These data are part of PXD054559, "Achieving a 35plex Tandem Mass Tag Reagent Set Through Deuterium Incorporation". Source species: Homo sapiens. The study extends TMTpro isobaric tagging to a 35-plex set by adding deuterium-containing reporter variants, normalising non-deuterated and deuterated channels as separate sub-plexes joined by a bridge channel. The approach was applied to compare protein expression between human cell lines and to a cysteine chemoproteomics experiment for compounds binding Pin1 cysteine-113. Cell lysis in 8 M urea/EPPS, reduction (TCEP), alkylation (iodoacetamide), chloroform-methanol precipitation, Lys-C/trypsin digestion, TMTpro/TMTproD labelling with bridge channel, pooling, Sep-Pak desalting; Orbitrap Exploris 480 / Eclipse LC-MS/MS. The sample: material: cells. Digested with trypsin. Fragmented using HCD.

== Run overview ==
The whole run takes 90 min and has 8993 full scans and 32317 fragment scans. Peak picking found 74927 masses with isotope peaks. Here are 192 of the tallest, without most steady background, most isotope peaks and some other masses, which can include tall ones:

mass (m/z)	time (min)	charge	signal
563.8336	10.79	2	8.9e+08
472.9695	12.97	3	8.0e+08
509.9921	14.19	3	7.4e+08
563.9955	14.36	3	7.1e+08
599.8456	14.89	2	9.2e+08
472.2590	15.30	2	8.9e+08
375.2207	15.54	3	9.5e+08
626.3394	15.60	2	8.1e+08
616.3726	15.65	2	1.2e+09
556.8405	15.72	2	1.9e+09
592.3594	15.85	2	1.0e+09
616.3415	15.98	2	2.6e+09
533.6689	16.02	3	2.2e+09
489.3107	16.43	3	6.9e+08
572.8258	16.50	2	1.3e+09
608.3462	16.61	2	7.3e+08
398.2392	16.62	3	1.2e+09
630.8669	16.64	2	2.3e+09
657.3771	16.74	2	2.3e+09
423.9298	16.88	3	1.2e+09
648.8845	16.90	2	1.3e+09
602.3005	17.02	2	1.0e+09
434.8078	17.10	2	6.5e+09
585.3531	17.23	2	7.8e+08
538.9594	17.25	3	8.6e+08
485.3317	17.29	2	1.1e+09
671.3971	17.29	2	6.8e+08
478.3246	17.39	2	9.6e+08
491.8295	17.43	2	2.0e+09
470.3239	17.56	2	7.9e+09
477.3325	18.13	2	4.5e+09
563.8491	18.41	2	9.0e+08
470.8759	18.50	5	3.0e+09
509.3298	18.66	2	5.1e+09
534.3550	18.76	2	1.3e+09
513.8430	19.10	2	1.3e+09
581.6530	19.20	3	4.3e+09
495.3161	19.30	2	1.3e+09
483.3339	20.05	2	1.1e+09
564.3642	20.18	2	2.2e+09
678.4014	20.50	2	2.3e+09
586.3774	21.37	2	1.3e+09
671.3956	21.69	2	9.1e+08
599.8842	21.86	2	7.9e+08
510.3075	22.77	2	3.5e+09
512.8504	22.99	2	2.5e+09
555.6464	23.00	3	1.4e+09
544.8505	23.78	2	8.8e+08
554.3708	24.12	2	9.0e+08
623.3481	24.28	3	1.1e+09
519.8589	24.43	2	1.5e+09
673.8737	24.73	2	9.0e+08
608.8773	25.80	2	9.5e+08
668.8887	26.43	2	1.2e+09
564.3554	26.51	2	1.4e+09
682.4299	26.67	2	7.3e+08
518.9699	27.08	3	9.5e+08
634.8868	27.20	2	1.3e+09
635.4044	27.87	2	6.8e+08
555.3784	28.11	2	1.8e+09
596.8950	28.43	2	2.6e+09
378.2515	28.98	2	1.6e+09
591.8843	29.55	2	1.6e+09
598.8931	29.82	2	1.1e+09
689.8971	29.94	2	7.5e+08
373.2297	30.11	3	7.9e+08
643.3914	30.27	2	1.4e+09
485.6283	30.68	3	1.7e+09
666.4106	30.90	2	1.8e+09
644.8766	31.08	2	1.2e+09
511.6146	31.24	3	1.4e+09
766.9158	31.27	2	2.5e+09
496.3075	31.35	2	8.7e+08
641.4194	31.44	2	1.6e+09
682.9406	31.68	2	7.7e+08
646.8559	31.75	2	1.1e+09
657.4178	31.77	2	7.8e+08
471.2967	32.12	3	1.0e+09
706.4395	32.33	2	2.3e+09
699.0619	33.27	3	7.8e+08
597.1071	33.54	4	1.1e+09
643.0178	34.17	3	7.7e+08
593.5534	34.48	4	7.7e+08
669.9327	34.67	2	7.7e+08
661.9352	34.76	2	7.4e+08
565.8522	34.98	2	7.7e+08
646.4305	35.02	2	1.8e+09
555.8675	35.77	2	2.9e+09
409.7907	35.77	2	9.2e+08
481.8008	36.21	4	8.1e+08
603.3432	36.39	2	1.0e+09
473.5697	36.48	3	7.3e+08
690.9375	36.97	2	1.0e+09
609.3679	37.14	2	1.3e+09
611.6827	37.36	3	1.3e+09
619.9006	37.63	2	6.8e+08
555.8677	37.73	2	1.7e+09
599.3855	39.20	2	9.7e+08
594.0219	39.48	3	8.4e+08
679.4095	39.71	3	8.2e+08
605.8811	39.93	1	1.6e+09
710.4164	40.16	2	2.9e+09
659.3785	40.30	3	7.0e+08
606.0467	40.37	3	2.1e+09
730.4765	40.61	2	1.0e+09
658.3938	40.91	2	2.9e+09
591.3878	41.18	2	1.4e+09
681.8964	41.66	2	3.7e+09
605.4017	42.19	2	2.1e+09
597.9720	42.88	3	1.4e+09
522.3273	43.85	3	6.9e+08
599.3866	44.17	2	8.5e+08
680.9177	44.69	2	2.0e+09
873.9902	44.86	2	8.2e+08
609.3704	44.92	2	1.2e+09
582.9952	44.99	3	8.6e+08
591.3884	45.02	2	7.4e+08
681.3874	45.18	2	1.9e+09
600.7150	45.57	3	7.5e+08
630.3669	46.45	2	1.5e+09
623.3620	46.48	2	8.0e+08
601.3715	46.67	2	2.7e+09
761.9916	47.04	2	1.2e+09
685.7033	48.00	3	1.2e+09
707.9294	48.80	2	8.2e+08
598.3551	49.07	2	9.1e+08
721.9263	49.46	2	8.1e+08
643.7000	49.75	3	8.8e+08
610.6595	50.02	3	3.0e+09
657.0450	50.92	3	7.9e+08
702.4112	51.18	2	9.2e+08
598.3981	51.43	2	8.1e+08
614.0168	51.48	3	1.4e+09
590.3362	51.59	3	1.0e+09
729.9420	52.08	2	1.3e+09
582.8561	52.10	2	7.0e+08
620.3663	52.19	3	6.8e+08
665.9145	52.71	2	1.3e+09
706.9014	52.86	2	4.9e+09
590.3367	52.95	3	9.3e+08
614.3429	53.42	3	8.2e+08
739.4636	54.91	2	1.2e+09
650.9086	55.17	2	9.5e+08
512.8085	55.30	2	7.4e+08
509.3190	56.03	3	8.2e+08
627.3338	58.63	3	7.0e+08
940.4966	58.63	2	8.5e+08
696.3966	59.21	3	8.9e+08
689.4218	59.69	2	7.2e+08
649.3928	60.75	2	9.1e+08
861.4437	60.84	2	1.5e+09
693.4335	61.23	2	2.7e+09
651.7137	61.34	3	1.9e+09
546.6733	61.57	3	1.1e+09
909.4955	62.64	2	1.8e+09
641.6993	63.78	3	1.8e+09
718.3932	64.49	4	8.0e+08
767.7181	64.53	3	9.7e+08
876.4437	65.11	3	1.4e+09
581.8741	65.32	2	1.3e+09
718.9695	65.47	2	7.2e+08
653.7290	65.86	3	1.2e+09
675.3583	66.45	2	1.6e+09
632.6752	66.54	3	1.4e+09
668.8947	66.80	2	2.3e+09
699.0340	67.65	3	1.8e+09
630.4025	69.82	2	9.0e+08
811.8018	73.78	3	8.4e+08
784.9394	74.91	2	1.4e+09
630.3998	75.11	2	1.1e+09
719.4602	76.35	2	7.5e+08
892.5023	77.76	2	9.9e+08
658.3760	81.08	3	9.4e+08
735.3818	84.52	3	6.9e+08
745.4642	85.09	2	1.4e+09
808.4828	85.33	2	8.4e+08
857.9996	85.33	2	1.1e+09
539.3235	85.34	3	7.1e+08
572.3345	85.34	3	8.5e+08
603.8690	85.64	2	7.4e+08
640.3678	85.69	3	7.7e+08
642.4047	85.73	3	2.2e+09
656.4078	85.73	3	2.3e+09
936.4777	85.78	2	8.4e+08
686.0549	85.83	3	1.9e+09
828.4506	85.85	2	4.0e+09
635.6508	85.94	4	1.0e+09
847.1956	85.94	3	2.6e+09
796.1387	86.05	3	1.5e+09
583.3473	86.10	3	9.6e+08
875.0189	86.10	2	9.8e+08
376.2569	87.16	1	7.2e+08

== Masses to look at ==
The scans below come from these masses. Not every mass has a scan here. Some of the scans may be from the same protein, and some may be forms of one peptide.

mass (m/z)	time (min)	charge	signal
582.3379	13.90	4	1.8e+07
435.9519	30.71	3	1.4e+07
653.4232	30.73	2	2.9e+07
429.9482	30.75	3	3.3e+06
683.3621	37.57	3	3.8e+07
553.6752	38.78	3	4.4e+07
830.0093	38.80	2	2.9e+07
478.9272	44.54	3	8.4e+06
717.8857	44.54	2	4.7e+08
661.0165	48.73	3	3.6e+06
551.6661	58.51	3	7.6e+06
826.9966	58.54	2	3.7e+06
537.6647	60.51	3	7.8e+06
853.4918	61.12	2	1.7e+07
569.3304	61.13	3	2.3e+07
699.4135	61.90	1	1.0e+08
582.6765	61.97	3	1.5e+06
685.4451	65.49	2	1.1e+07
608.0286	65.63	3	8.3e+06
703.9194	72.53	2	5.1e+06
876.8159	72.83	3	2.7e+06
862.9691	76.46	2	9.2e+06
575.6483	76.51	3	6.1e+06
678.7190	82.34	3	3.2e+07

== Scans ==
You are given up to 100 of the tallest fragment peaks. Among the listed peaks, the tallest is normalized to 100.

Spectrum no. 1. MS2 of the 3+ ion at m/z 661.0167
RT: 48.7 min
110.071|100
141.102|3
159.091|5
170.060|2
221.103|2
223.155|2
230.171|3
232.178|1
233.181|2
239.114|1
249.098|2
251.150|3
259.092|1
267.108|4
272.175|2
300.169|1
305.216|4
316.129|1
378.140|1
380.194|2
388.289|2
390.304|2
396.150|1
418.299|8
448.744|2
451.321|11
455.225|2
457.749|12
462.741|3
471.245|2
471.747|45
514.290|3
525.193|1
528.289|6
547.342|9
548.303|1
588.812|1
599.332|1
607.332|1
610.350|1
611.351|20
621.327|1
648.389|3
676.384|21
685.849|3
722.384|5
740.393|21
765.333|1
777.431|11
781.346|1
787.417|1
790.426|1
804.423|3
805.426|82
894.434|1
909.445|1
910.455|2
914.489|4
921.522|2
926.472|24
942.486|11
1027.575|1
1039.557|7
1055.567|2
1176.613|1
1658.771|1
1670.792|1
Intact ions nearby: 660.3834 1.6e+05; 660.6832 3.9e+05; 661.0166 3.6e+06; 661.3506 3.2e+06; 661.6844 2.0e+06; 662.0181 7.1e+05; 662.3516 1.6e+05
Labelled peaks: y1 +K(+304.21) (451.321), y2 +C(+57.02) (611.351), y3 +E (740.393), y4 +W (926.472), y5 +L (1039.557), y6 +H (1176.613), y6^2 (588.812), b1 +(+304.21)-I (418.299), b2 +E (547.342), b3 +E (676.384), b4 +E (805.426), b5 +H (942.486), b5^2 (471.747), b6 +L (1055.567), b6^2 (528.289), b7^2 +W (621.327), b8^2 +E (685.849), y3-18 (722.384), y4-17 (909.445), y4-17^2 (455.225), b4-18 (787.417), b5-18^2 (462.741), a1 (390.304), a3 (648.389), a4 (777.431), a5 (914.489), a6 (1027.575), HL-28 internal (223.155), EH-28 internal (239.114), EH-18 internal (249.098), HL internal (251.150), EE internal (259.092), EH internal (267.108), LW-28 internal (272.175), LW internal (300.169), WE internal (316.129), EEH-18 internal (378.140), EHL internal (380.194), EEH internal (396.150), EEEH internal (525.193), immonium H (110.071), immonium W (159.091), whole tag (305.216)
ID: (+304.21)-IEEEHLWEC(+57.02)K(+304.21) (0.99)
Source protein: Zinc finger MYM-type protein 4 (ZMYM4, Q5VZL5)

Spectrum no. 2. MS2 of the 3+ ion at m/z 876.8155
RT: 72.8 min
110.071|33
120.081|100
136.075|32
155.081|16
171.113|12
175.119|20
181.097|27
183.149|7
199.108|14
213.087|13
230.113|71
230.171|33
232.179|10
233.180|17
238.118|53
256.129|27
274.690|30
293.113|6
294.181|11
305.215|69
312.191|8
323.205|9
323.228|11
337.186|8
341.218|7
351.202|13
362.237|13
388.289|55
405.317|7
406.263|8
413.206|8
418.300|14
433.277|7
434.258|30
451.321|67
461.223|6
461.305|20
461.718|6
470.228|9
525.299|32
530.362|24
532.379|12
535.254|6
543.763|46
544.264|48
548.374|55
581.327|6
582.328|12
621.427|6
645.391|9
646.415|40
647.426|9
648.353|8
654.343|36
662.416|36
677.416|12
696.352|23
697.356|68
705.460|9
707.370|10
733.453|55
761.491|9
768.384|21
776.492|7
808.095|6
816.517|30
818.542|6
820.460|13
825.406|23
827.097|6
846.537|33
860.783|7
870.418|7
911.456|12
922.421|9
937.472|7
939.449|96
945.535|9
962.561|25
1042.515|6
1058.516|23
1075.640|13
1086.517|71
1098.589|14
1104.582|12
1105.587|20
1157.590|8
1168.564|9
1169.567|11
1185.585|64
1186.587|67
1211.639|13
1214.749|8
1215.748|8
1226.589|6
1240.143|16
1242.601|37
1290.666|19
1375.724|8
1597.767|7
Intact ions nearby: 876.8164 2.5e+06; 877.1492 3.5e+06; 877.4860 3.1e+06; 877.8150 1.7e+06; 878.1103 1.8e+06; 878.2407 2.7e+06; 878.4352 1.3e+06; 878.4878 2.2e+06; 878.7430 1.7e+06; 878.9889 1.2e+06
Labelled peaks: y2 +PN (230.113), y3 +K(+304.21) (662.416), y4 +V (761.491), y6 +SN (962.561), y7 +I (1075.640), y9^2 +TI (645.391), b1 +(+304.21)-G (362.237), b2 +Y (525.299), b3 +E (654.343), b4 +N (768.384), b5 +G (825.406), b6 +N (939.449), b7 +F (1086.517), b8 +V (1185.585), b9 +G (1242.601), y2-17 (213.087), y6-17 (945.535), b6-17 (922.421), b8-17 (1168.564), a6 (911.456), a7 (1058.516), a8 (1157.590), GPT-18 internal (238.118), GPT internal (256.129), PTI-18 internal (294.181), PTI internal (312.191), SNVK(+304.21) internal (733.453), immonium F (120.081), immonium Y (136.075), whole tag (305.215), b8-17 iso1 (1169.567), b8 iso1 (1186.587)
ID: (+304.21)-GYENGNFVGPTIISNVK(+304.21)PN (0.99)
Source protein: Methylmalonate-semialdehyde/malonate-semialdehyde dehydrogenase [acylating], mitochondrial (ALDH6A1, Q02252)

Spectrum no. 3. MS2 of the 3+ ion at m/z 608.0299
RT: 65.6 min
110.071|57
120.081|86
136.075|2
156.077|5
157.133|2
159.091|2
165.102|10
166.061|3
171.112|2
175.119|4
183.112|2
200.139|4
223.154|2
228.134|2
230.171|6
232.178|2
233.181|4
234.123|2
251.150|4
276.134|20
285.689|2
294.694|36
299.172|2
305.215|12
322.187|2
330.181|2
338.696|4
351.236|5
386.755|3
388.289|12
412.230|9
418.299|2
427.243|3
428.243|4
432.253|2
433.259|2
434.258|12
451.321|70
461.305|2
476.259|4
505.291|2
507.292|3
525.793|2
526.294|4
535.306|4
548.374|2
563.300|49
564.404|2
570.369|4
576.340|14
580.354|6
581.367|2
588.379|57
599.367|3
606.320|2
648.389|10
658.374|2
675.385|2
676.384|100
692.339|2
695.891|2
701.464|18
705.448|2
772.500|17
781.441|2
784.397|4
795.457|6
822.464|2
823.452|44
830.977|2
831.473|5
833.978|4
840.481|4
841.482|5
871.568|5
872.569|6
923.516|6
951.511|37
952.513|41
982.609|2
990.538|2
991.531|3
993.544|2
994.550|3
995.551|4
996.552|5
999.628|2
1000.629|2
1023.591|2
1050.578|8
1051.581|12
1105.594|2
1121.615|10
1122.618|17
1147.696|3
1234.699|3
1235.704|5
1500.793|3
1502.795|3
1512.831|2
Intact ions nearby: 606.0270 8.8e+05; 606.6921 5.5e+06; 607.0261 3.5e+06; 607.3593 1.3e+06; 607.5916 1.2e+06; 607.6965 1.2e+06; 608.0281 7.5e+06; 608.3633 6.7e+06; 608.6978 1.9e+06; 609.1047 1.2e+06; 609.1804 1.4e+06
Labelled peaks: y1 +K(+304.21) (451.321), y2 +H (588.379), y2^2 (294.694), y3 +L (701.464), y3^2 (351.236), y4 +A (772.500), y4^2 (386.755), y5 +V (871.568), y6 +Q (999.628), b1 +(+304.21)-E (434.258), b2 +E (563.300), b3 +I (676.384), b4 +F (823.452), b5 +Q (951.511), b6 +V (1050.578), b7 +A (1121.615), b8 +L (1234.699), y2-18 (570.369), y6-17 (982.609), b3-18 (658.374), a2 (535.306), a3 (648.389), a4 (795.457), a5 (923.516), VA internal (171.112), QV-28 internal (200.139), LH-28 internal (223.154), QV internal (228.134), LH internal (251.150), FQ internal (276.134), QVA internal (299.172), ALH internal (322.187), immonium H (110.071), immonium F (120.081), whole tag (305.215), b5 iso1 (952.513), y6 iso1 (1000.629)
ID: (+304.21)-EEIFQVALHK(+304.21) (0.99)
Source protein: Ligand of Numb protein X 2 (LNX2, Q8N448)

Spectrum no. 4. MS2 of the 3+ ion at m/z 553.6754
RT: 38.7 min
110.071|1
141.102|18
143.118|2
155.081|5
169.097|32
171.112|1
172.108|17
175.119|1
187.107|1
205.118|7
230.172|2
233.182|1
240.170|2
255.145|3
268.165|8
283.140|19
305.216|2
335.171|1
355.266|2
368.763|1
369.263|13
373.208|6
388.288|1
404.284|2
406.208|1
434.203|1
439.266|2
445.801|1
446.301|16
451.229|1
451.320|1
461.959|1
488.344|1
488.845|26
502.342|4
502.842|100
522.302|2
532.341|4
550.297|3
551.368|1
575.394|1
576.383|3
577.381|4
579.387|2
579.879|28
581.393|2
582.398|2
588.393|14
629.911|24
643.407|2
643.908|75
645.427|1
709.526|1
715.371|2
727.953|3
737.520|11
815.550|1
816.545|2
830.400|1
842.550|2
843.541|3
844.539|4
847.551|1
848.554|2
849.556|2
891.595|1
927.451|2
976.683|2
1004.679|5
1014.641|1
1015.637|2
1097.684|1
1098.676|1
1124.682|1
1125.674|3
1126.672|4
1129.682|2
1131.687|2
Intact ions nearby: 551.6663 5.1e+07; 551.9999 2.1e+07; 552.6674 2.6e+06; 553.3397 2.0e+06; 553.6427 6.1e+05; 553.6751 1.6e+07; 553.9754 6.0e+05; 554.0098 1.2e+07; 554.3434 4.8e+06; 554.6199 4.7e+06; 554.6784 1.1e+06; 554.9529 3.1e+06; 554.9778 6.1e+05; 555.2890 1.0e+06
Labelled peaks: y2 +VS (205.118), y4 +PA (373.208), b1 +(+304.21)-K(+304.21) (737.520), b1^2 (369.263), b3 +PG (891.595), b3^2 (446.301), b4 +L (1004.679), b4^2 (502.842), b5^2 +P (551.368), b6^2 +G (579.879), b7^2 +Q (643.908), b9^2 +PA (727.953), y2-18 (187.107), a1 (709.526), a4 (976.683), PA-28 internal (141.102), GL-28 internal (143.118), PG internal (155.081), PA internal (169.097), GL internal (171.112), PGL internal (268.165), PGQ internal (283.140), PGQPA internal (451.229), PGLPGQ internal (550.297), whole tag (305.216)
ID: (+304.21)-K(+304.21)PGLPGQPAVS (0.99)
Source protein: Serine--tRNA ligase, mitochondrial (SARS2, Q9NP81)
Likely interfering peptide: (+304.21)-VQISPDSGGLPER [z=3] - y1 (175.119), b2 (532.341), b3 (645.427), y7 (715.371), y8 (830.400), y9 (927.451)

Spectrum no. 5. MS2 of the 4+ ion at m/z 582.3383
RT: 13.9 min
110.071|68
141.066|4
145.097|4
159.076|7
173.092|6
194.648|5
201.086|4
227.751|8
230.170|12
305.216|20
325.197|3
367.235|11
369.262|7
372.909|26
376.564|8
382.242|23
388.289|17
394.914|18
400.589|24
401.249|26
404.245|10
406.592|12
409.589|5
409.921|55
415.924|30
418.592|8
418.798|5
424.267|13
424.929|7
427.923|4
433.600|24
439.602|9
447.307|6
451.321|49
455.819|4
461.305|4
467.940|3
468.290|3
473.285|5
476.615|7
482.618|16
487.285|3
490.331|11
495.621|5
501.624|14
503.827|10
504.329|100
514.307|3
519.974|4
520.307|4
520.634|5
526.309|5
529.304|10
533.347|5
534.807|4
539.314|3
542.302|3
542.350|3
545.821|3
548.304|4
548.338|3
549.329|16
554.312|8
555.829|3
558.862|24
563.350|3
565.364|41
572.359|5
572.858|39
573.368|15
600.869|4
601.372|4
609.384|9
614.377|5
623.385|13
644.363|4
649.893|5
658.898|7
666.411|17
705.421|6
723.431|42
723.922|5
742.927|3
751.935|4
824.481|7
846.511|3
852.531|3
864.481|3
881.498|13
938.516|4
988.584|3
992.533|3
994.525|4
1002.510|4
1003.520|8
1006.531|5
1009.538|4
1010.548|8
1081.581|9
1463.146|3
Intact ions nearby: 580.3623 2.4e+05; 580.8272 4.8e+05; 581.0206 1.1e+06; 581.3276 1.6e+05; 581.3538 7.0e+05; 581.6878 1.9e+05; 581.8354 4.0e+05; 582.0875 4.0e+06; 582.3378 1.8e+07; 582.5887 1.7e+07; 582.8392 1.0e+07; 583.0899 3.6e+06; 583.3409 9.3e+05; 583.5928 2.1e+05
Labelled peaks: y1 +K(+304.21) (451.321), y2 +N (565.364), y3 +T (666.411), y4 +G (723.431), y5 +T (824.481), y6 +G (881.498), y7 +E (1010.548), y8 +A (1081.581), b1^2 +(+304.21)-K(+304.21) (369.262), b2^2 +V (418.798), b3^2 +G (447.307), b4^2 +N (504.329), b5^2 +H (572.858), b5^3 (382.242), b6^2 +T (623.385), b6^3 (415.924), b7^2 +A (658.898), b7^3 (439.602), b8^3 +E (482.618), b9^2 +G (751.935), b9^3 (501.624), b11^3 +TG (554.312), b13^2 +TN (938.516), y2-17 (548.338), y3-17^2 (325.197), y4-18 (705.421), y6-17 (864.481), y7-18 (992.533), b6-18^2 (614.377), b7-18^2 (649.893), b9-18^2 (742.927), GT-18 internal (141.066), TA-28 internal (145.097), GT internal (159.076), TA internal (173.092), AE internal (201.086), immonium H (110.071), whole tag (305.216)
ID: (+304.21)-K(+304.21)VGNHTAEGTGTNK(+304.21) (0.99)
Source protein: Double-stranded RNA-binding protein Staufen homolog 1 (STAU1, O95793)

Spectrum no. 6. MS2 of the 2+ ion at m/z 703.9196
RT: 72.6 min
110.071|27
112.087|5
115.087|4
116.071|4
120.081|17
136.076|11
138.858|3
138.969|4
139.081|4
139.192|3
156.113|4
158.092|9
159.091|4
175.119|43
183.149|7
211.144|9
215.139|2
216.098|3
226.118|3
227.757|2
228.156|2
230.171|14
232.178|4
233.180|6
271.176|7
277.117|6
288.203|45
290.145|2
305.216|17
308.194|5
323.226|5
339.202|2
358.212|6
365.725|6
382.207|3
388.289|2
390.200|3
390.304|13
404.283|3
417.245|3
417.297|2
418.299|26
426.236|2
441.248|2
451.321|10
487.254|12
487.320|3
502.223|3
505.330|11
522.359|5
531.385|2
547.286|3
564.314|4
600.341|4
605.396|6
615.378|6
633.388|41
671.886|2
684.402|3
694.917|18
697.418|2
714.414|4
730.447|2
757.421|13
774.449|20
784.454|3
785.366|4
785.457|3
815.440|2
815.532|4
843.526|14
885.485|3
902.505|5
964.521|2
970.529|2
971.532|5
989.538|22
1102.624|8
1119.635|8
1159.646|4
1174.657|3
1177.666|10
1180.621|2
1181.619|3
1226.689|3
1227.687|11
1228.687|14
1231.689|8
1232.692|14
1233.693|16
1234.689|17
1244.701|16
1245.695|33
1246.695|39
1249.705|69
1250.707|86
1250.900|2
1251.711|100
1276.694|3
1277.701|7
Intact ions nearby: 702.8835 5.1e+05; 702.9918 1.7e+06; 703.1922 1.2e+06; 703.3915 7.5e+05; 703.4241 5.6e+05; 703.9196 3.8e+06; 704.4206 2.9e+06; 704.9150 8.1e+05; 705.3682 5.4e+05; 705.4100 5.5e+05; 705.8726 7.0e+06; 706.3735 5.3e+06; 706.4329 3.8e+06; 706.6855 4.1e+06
Labelled peaks: y1 +R (175.119), y2 +L (288.203), y3 +E (417.245), y4 +F (564.314), y5^2 +L (339.202), y6 +P (774.449), y7 +Q (902.505), y8 +S (989.538), b1 +(+304.21)-L (418.299), b2 +S (505.330), b3 +Q (633.388), b4 +P (730.447), b5 +L (843.526), b7 +FE (1119.635), y1-17 (158.092), y2-17 (271.176), y4-17 (547.286), y6-17 (757.421), y7-17 (885.485), y8-18 (971.532), b2-18 (487.320), b3-18 (615.378), a1 (390.304), a3 (605.396), a5 (815.532), precursor-18^2 (694.917), PLF internal (358.212), LFE internal (390.200), SQPL internal (426.236), PLFE internal (487.254), PLFEL internal (600.341), immonium R-17 (112.087), immonium F (120.081), whole tag (305.216)
ID: (+304.21)-LSQPLFELR (0.99)
Source protein: Autophagy-related protein 2 homolog A (ATG2A, Q2TAZ0)

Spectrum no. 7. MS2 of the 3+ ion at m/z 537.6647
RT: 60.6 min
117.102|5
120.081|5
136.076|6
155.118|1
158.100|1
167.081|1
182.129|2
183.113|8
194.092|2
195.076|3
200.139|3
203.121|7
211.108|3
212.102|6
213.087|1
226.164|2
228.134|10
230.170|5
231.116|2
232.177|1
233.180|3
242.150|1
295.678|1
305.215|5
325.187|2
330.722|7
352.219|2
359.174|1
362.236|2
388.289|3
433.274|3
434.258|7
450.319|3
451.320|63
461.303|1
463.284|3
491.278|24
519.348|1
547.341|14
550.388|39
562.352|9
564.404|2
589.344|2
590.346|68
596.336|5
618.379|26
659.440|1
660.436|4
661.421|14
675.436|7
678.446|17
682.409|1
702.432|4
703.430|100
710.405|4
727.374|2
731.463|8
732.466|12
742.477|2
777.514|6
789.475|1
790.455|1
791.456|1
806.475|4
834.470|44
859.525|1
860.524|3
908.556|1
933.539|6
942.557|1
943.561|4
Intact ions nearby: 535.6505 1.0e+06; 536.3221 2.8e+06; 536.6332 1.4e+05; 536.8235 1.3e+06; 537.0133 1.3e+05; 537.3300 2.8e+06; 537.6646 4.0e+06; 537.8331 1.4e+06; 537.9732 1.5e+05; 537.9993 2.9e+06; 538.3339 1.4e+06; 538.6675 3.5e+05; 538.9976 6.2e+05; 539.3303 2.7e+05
Labelled peaks: y1 +K(+304.21) (451.320), y1^2 (226.164), y2 +V (550.388), y3 +Q (678.446), y4 +V (777.514), y5 +M (908.556), b1 +(+304.21)-G (362.236), b2 +E (491.278), b3 +V (590.346), b4 +L (703.430), b5 +M (834.470), b6 +V (933.539), y3-18 (660.436), y3-17 (661.421), a2 (463.284), a3 (562.352), a4 (675.436), a5 (806.475), VQ-28 internal (200.139), MV-28 internal (203.121), VQ internal (228.134), MV internal (231.116), MVQ internal (359.174), whole tag (305.215)
ID: (+304.21)-GEVLMVQVK(+304.21) (0.99)
Source protein: TAR DNA-binding protein 43 (TARDBP, Q13148)

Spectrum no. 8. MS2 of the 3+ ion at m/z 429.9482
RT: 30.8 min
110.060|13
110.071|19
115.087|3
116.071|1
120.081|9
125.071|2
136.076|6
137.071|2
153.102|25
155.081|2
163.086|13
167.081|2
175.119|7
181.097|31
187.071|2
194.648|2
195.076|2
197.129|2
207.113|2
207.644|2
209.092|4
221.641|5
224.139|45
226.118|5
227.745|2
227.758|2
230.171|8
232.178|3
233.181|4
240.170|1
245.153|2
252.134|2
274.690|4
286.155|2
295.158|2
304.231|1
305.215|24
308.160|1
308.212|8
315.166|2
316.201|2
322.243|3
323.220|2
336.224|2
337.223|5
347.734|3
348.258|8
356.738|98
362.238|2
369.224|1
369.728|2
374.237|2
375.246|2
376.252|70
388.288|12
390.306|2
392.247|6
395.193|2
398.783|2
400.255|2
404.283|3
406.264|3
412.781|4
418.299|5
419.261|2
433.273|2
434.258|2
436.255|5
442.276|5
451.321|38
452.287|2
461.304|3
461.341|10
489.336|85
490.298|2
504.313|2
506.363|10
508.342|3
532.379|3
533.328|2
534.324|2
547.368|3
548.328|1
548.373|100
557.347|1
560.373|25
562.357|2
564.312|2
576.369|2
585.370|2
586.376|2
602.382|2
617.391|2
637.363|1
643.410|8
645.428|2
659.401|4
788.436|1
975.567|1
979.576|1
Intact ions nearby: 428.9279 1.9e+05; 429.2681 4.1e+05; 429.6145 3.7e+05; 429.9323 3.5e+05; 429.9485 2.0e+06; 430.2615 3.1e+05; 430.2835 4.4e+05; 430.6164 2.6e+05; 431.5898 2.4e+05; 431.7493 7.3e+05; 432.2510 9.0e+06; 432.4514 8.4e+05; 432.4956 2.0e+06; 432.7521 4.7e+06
Labelled peaks: y1 +K(+304.21) (451.321), y2 +P (548.373), y2^2 (274.690), y3 +P (645.428), y3^2 (323.220), y5^2 +AT(-18.01) (400.255), b1 +(+304.21)-A (376.252), b2 +L (489.336), b3 +A (560.373), b4 +T(-18.01) (643.410), a1 (348.258), a2 (461.341), a3 (532.379), AT(-18.01)-18 internal (137.071), T(-18.01)P-28 internal (153.102), AT(-18.01) internal (155.081), T(-18.01)P-18 internal (163.086), T(-18.01)P internal (181.097), AT(-18.01)P internal (252.134), whole tag (305.215)
ID: (+304.21)-ALAT(-18.01)PPK(+304.21) (0.90)
Source protein: PDZ and LIM domain protein 2 (PDLIM2, Q96JY6)

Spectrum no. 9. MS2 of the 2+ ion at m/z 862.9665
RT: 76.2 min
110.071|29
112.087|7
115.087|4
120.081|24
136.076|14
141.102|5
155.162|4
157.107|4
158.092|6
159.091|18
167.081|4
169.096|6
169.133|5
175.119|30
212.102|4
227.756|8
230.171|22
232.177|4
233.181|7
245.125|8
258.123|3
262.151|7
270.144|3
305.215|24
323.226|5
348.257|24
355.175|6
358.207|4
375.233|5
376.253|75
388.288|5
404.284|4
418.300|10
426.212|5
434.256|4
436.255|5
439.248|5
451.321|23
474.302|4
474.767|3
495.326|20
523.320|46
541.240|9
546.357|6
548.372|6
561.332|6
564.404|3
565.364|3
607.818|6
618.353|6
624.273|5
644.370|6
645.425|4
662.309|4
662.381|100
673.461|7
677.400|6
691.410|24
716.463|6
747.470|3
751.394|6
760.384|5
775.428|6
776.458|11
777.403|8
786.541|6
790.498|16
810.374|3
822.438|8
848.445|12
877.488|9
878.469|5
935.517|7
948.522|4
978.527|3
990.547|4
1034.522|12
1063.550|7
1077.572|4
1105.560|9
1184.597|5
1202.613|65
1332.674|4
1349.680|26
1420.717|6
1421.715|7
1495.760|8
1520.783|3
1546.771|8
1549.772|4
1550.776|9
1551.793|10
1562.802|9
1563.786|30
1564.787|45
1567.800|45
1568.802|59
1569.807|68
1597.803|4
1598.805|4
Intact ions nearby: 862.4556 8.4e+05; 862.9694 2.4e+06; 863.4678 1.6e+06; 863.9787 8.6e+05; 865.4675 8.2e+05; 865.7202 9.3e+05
Labelled peaks: y1 +R (175.119), y2 +S (262.151), y3 +L (375.233), y4 +V (474.302), y5 +S (561.332), y6 +T (662.381), y7 +D (777.403), y8 +A (848.445), y9 +W (1034.522), y10 +A (1105.560), y11 +P (1202.613), y12 +F (1349.680), b1 +(+304.21)-A (376.253), b2 +F (523.320), b4 +PA (691.410), b5 +W (877.488), b6 +A (948.522), b7 +D (1063.550), y1-18 (157.107), y1-17 (158.092), y2-17 (245.125), y3-17 (358.207), y6-18 (644.370), y7-17 (760.384), y11-18 (1184.597), b10-18 (1332.674), a1 (348.257), a2 (495.326), PA-28 internal (141.102), PA internal (169.096), AW internal (258.123), PAW internal (355.175), PAWA internal (426.212), PAWAD internal (541.240), immonium R-17 (112.087), immonium F (120.081), immonium W (159.091), whole tag (305.215)
ID: (+304.21)-AFPAWADTSVLSR (0.99)
Source protein: Methylmalonate-semialdehyde/malonate-semialdehyde dehydrogenase [acylating], mitochondrial (ALDH6A1, Q02252)

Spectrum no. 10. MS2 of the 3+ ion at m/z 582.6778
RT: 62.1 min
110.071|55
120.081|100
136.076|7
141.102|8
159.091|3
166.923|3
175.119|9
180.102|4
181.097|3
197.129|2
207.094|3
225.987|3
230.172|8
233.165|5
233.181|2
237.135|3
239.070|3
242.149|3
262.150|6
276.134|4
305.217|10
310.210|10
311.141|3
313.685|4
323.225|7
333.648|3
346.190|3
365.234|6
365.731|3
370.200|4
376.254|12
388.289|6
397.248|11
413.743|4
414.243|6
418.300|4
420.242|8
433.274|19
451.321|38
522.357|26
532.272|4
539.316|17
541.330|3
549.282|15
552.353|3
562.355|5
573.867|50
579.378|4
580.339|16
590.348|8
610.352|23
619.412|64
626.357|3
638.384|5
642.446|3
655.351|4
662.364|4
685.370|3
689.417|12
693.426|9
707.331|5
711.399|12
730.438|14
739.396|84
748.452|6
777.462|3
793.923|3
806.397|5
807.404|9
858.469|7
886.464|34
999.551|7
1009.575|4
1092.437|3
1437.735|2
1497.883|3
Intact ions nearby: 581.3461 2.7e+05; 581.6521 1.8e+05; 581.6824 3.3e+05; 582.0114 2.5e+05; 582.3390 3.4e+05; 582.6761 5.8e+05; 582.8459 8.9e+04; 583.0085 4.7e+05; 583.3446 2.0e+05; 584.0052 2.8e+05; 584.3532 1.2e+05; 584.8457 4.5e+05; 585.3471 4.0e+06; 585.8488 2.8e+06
Labelled peaks: y1 +K(+304.21) (451.321), y2 +A (522.357), y3 +P (619.412), y3^2 (310.210), b1 +(+304.21)-A (376.254), b2 +Y (539.316), b3 +A (610.352), b4 +E (739.396), b5 +F (886.464), b6 +L (999.551), y4-17 (730.438), a4 (711.399), a5 (858.469), LQ internal (242.149), immonium F (120.081), immonium Y (136.076), whole tag (305.217)
ID: (+304.21)-AYAEFLQPAK(+304.21) (0.90)
Source protein: Coiled-coil domain-containing protein R3HCC1L (R3HCC1L, Q7Z5L2)

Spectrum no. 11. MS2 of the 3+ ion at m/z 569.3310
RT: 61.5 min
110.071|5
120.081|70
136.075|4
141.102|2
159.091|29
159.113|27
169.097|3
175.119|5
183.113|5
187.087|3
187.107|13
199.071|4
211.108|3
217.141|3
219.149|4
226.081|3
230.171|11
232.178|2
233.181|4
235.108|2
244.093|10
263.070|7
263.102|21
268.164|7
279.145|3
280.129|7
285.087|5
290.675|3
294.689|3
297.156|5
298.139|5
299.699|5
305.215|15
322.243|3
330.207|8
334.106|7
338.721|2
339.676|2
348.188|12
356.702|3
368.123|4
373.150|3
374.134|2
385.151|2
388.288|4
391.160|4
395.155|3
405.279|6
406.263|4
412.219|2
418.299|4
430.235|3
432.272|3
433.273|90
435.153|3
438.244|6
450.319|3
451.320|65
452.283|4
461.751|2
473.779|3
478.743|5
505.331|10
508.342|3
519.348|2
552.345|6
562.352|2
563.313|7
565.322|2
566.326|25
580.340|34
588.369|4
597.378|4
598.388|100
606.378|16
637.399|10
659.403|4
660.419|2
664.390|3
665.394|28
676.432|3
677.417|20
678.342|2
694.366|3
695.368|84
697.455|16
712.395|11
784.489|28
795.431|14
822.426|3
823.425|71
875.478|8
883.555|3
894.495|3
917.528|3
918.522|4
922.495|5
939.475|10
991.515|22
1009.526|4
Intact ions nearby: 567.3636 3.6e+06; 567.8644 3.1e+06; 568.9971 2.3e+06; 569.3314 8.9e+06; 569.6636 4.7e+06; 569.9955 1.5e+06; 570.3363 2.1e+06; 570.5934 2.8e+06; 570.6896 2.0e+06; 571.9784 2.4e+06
Labelled peaks: y1 +K(+304.21) (451.320), y2 +F (598.388), y2^2 (299.699), y3 +V (697.455), y4 +S (784.489), y5 +V (883.555), b1 +(+304.21)-Q (433.273), b2 +F (580.340), b3 +D (695.368), b4 +Q (823.425), b5 +V (922.495), b6 +S (1009.526), b2-17 (563.313), b3-17 (678.342), b6-18 (991.515), a1 (405.279), a2 (552.345), a4 (795.431), a5 (894.495), VS-28 internal (159.113), VS-18 internal (169.097), VS internal (187.107), FD-28 internal (235.108), DQ internal (244.093), FD internal (263.102), FDQ internal (391.160), immonium F (120.081), whole tag (305.215)
ID: (+304.21)-QFDQVSVFK(+304.21) (0.99)
Source protein: Zinc finger MYM-type protein 4 (ZMYM4, Q5VZL5)

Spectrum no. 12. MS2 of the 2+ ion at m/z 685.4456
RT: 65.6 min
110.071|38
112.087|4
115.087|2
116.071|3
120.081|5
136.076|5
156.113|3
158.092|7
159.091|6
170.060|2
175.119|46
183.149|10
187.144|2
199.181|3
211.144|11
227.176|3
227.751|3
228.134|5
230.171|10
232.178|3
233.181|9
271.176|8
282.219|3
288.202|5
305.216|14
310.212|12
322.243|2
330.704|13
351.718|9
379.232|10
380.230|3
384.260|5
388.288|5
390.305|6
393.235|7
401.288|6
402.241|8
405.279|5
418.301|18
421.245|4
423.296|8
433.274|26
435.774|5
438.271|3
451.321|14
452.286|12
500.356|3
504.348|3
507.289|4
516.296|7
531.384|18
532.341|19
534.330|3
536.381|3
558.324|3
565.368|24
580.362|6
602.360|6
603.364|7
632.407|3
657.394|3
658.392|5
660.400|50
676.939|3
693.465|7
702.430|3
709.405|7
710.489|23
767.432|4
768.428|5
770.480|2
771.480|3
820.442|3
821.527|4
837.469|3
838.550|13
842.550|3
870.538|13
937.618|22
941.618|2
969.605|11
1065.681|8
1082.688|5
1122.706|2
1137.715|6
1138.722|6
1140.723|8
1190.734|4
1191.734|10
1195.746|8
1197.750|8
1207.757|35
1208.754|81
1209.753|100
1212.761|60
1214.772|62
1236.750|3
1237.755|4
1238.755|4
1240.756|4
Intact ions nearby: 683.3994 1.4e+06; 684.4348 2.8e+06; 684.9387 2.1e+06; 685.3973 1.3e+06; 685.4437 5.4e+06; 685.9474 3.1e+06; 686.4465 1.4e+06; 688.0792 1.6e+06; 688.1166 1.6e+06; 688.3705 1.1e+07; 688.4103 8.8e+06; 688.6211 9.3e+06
Labelled peaks: y1 +R (175.119), y2 +L (288.202), y3 +L (401.288), y4 +V (500.356), y6 +PL (710.489), y7 +Q (838.550), y8 +V (937.618), b1 +(+304.21)-Q (433.274), b2 +V (532.341), b3 +Q (660.400), b5 +PL (870.538), b6 +V (969.605), b7 +L (1082.688), y1-17 (158.092), y2-17 (271.176), y3-17 (384.260), y6-17 (693.465), y7-17 (821.527), a1 (405.279), a2 (504.348), a3 (632.407), precursor-17^2 (676.939), PLV internal (310.212), PLVL internal (423.296), VQPL internal (438.271), PLVLL internal (536.381), immonium R-17 (112.087), whole tag (305.216)
ID: (+304.21)-QVQPLVLLR (0.99)
Source protein: Paired amphipathic helix protein Sin3b (SIN3B, O75182)

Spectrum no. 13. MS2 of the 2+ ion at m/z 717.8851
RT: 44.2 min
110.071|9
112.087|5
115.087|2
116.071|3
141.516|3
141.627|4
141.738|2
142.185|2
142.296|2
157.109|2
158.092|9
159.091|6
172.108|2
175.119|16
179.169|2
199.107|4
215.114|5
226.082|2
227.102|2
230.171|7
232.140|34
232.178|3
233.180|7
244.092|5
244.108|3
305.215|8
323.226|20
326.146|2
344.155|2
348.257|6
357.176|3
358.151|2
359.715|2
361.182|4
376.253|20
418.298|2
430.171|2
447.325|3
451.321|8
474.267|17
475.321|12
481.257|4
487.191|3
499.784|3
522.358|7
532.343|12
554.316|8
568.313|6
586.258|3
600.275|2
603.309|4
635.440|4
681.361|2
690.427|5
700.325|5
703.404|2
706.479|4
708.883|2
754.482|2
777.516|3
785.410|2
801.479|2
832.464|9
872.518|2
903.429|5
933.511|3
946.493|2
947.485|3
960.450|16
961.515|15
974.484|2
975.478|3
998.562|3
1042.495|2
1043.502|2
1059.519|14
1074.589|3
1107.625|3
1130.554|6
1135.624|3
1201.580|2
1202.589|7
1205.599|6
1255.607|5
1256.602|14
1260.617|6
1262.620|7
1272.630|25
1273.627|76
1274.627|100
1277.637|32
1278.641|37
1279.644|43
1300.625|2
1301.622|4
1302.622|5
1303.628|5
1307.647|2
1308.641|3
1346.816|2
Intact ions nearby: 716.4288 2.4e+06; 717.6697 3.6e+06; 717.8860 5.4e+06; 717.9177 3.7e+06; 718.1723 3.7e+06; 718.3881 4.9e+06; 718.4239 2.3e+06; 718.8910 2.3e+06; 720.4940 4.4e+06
Labelled peaks: y1 +R (175.119), y2 +G (232.140), y3 +E (361.182), y4 +L (474.267), y5 +E (603.309), y7 +WN (903.429), y8 +G (960.450), y9 +V (1059.519), b1 +(+304.21)-A (376.253), b2 +V (475.321), b3 +G (532.343), b5 +WN (832.464), b6 +E (961.515), b7 +L (1074.589), y1-18 (157.109), y1-17 (158.092), y2-17 (215.114), y3-17 (344.155), y6-17 (700.325), y9-17 (1042.495), a1 (348.257), a2 (447.325), a6 (933.511), precursor-18^2 (708.883), NEL internal (357.176), GWN internal (358.151), WNE internal (430.171), GWNE internal (487.191), immonium R-17 (112.087), immonium W (159.091), whole tag (305.215), y9-17 iso1 (1043.502)
ID: (+304.21)-AVGWNELEGR (0.99)
Source protein: Pterin-4-alpha-carbinolamine dehydratase (PCBD1, P61457)

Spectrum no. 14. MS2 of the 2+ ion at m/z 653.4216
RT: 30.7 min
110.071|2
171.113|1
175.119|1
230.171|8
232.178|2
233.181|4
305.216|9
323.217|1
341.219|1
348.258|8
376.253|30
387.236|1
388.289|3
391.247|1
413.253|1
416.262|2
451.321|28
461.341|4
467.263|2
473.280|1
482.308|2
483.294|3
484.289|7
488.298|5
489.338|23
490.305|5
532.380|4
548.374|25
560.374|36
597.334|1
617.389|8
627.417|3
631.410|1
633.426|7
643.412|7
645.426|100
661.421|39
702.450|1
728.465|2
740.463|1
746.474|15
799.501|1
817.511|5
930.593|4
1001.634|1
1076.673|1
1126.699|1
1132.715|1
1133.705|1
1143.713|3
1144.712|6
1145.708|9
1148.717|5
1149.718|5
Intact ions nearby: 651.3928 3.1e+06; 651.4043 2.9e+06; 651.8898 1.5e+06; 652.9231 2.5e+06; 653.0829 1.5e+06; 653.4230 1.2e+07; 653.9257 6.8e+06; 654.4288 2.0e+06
Relative to scan 8, this peptide measures about 18.01 Da heavier. The peaks in common include that scan's b1, b2, b3, y1, y2 and y3. Moved by the same mass: that scan's b4 to 661.421.
Labelled peaks: y1 +K(+304.21) (451.321), y2 +P (548.374), y3 +P (645.426), y4 +T (746.474), y5 +A (817.511), y6 +L (930.593), b1 +(+304.21)-A (376.253), b2 +L (489.338), b3 +A (560.374), b4 +T (661.421), y3-18 (627.417), y4-18 (728.465), y5-18 (799.501), b4-18 (643.412), b5-18 (740.463), a1 (348.258), a2 (461.341), a3 (532.380), a4 (633.426), whole tag (305.216)
ID: (+304.21)-ALATPPK(+304.21) (0.99)
Source protein: PDZ and LIM domain protein 2 (PDLIM2, Q96JY6)

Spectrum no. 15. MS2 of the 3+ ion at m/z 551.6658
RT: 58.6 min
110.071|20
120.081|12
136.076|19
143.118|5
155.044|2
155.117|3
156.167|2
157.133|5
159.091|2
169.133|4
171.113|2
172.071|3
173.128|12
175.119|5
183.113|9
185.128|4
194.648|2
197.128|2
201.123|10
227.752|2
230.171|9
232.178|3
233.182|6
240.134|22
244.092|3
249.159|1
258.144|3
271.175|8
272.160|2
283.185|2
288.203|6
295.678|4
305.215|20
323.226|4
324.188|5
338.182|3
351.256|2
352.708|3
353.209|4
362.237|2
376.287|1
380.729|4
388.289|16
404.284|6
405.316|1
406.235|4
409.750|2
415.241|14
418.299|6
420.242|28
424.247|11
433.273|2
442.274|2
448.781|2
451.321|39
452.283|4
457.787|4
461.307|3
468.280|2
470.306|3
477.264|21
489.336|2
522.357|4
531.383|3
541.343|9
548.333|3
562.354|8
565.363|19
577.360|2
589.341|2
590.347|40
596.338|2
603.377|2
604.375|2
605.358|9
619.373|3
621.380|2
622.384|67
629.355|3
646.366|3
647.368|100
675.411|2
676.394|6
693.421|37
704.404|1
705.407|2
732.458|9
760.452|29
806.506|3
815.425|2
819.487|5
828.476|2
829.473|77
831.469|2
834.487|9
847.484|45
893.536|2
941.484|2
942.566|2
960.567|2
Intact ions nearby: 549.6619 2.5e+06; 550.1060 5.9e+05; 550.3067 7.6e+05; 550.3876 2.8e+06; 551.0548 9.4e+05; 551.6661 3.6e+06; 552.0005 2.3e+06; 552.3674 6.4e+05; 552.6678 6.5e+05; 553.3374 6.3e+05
Labelled peaks: y1 +K(+304.21) (451.321), y2 +N (565.363), y2^2 (283.185), y3 +G (622.384), y4 +A (693.421), y5 +L (806.506), y6 +S (893.536), b1 +(+304.21)-N(+0.98) (420.242), b2 +G (477.264), b3 +L (590.347), b4 +G (647.368), b5 +L (760.452), b6 +S (847.484), b7 +L (960.567), y2-17 (548.333), y3-18 (604.375), y3-17 (605.358), y4-18 (675.411), y4-17 (676.394), b4-18 (629.355), b6-18 (829.473), b7-18 (942.566), a3 (562.354), a4 (619.373), a5 (732.458), a6 (819.487), GL-28 internal (143.118), LA-28 internal (157.133), GL internal (171.113), GN internal (172.071), LS-28 internal (173.128), LS-18 internal (183.113), LA internal (185.128), LS internal (201.123), GLS-18 internal (240.134), GLS internal (258.144), SLA internal (272.160), whole tag (305.215)
ID: (+304.21)-N(+0.98)GLGLSLAGNK(+304.21) (0.99)
Source protein: InaD-like protein (PATJ, Q8NI35)

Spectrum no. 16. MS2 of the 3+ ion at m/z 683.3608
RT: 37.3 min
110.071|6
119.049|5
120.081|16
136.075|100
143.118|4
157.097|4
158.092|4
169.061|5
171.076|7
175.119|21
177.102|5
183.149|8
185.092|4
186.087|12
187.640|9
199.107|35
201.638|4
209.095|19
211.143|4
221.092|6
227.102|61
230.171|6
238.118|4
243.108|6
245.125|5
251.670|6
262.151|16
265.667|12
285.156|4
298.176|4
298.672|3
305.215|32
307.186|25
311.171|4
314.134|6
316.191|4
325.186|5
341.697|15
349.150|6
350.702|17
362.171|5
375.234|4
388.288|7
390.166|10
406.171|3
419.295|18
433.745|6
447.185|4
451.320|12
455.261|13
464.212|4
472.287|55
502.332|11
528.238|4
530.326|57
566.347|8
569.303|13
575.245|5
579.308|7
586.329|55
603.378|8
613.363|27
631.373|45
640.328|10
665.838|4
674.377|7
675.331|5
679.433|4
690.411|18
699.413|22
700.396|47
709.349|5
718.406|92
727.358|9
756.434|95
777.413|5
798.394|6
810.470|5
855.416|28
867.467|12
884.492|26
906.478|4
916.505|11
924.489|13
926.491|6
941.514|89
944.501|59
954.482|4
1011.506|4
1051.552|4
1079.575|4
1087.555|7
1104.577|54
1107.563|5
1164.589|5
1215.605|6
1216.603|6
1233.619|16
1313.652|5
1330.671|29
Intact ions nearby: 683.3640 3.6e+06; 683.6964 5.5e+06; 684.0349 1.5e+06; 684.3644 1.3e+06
Labelled peaks: y1 +R (175.119), y2 +S (262.151), y3 +I (375.234), y4 +P (472.287), y5 +N (586.329), y6 +I (699.413), y7 +G (756.434), y8 +Q (884.492), y9 +G (941.514), y10 +Y (1104.577), y11 +E (1233.619), y12 +P (1330.671), y12^2 (665.838), y13^2 +S (709.349), b2 +(+304.21)-PQ (530.326), b3 +T (631.373), b4 +S (718.406), b6 +PE (944.501), b7 +Y (1107.563), b8 +G (1164.589), y1-17 (158.092), y2-17 (245.125), y4-17 (455.261), y5-17 (569.303), y5-17^2 (285.156), y6-17^2 (341.697), y8-17 (867.467), y8-18^2 (433.745), y9-17 (924.489), y10-17 (1087.555), y11-18 (1215.605), y11-17 (1216.603), y12-17 (1313.652), b3-18 (613.363), b4-18 (700.396), b6-18 (926.491), a2 (502.332), a3 (603.378), a4 (690.411), a6 (916.505), SP-28 internal (157.097), PI-28 internal (183.149), SP internal (185.092), GQ internal (186.087), PE-28 internal (199.107), PI internal (211.143), YG internal (221.092), PE internal (227.102), GQG internal (243.108), PIS internal (298.176), SPE internal (314.134), INP internal (325.186), YGQ internal (349.150), PEY internal (390.166), YGQG internal (406.171), PEYG internal (447.185), PEYGQ internal (575.245), immonium Y (136.075), whole tag (305.215)
ID: (+304.21)-PQTSPEYGQGINPISR (0.99)
Source protein: Double-stranded RNA-binding protein Staufen homolog 1 (STAU1, O95793)

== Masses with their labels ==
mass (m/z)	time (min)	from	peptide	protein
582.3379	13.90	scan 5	(+304.21)-K(+304.21)VGNHTAEGTGTNK(+304.21)	STAU1
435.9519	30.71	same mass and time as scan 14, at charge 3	(+304.21)-ALATPPK(+304.21)	PDLIM2
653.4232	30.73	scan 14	(+304.21)-ALATPPK(+304.21)	PDLIM2
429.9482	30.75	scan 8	(+304.21)-ALAT(-18.01)PPK(+304.21)	PDLIM2
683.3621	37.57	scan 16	(+304.21)-PQTSPEYGQGINPISR	STAU1
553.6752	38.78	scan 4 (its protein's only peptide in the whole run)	(+304.21)-K(+304.21)PGLPGQPAVS	SARS2 (rests on one peptide)
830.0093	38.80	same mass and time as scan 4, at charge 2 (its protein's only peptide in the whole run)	(+304.21)-K(+304.21)PGLPGQPAVS	SARS2 (rests on one peptide)
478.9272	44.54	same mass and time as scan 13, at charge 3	(+304.21)-AVGWNELEGR	PCBD1
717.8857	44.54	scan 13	(+304.21)-AVGWNELEGR	PCBD1
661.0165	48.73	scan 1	(+304.21)-IEEEHLWEC(+57.02)K(+304.21)	ZMYM4
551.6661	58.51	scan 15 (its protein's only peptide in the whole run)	(+304.21)-N(+0.98)GLGLSLAGNK(+304.21)	PATJ (rests on one peptide)
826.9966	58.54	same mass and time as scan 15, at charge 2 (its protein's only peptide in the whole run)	(+304.21)-N(+0.98)GLGLSLAGNK(+304.21)	PATJ (rests on one peptide)
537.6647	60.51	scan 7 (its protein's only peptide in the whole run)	(+304.21)-GEVLMVQVK(+304.21)	TARDBP (rests on one peptide)
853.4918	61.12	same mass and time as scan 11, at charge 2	(+304.21)-QFDQVSVFK(+304.21)	ZMYM4
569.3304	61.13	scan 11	(+304.21)-QFDQVSVFK(+304.21)	ZMYM4
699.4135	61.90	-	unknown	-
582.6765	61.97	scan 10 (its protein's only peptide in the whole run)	(+304.21)-AYAEFLQPAK(+304.21)	R3HCC1L (rests on one peptide)
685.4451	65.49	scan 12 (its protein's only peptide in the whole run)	(+304.21)-QVQPLVLLR	SIN3B (rests on one peptide)
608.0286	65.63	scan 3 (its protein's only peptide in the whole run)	(+304.21)-EEIFQVALHK(+304.21)	LNX2 (rests on one peptide)
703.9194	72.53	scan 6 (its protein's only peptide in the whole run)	(+304.21)-LSQPLFELR	ATG2A (rests on one peptide)
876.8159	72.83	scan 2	(+304.21)-GYENGNFVGPTIISNVK(+304.21)PN	ALDH6A1
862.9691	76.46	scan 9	(+304.21)-AFPAWADTSVLSR	ALDH6A1
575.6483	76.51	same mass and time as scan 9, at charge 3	(+304.21)-AFPAWADTSVLSR	ALDH6A1
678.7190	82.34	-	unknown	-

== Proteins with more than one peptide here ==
- Scans 1 and 11: 2 peptides of Zinc finger MYM-type protein 4 (ZMYM4, Q5VZL5). These scans cover residues 141-149 and 1360-1369 of its 1548 residues.
- Scans 2 and 9: 2 peptides of Methylmalonate-semialdehyde/malonate-semialdehyde dehydrogenase [acylating], mitochondrial (ALDH6A1, Q02252). These scans cover residues 89-101 and 392-410 of its 535 residues.
- Scans 5 and 16: 2 peptides of Double-stranded RNA-binding protein Staufen homolog 1 (STAU1, O95793). These scans cover residues 275-290 and 324-337 of its 577 residues.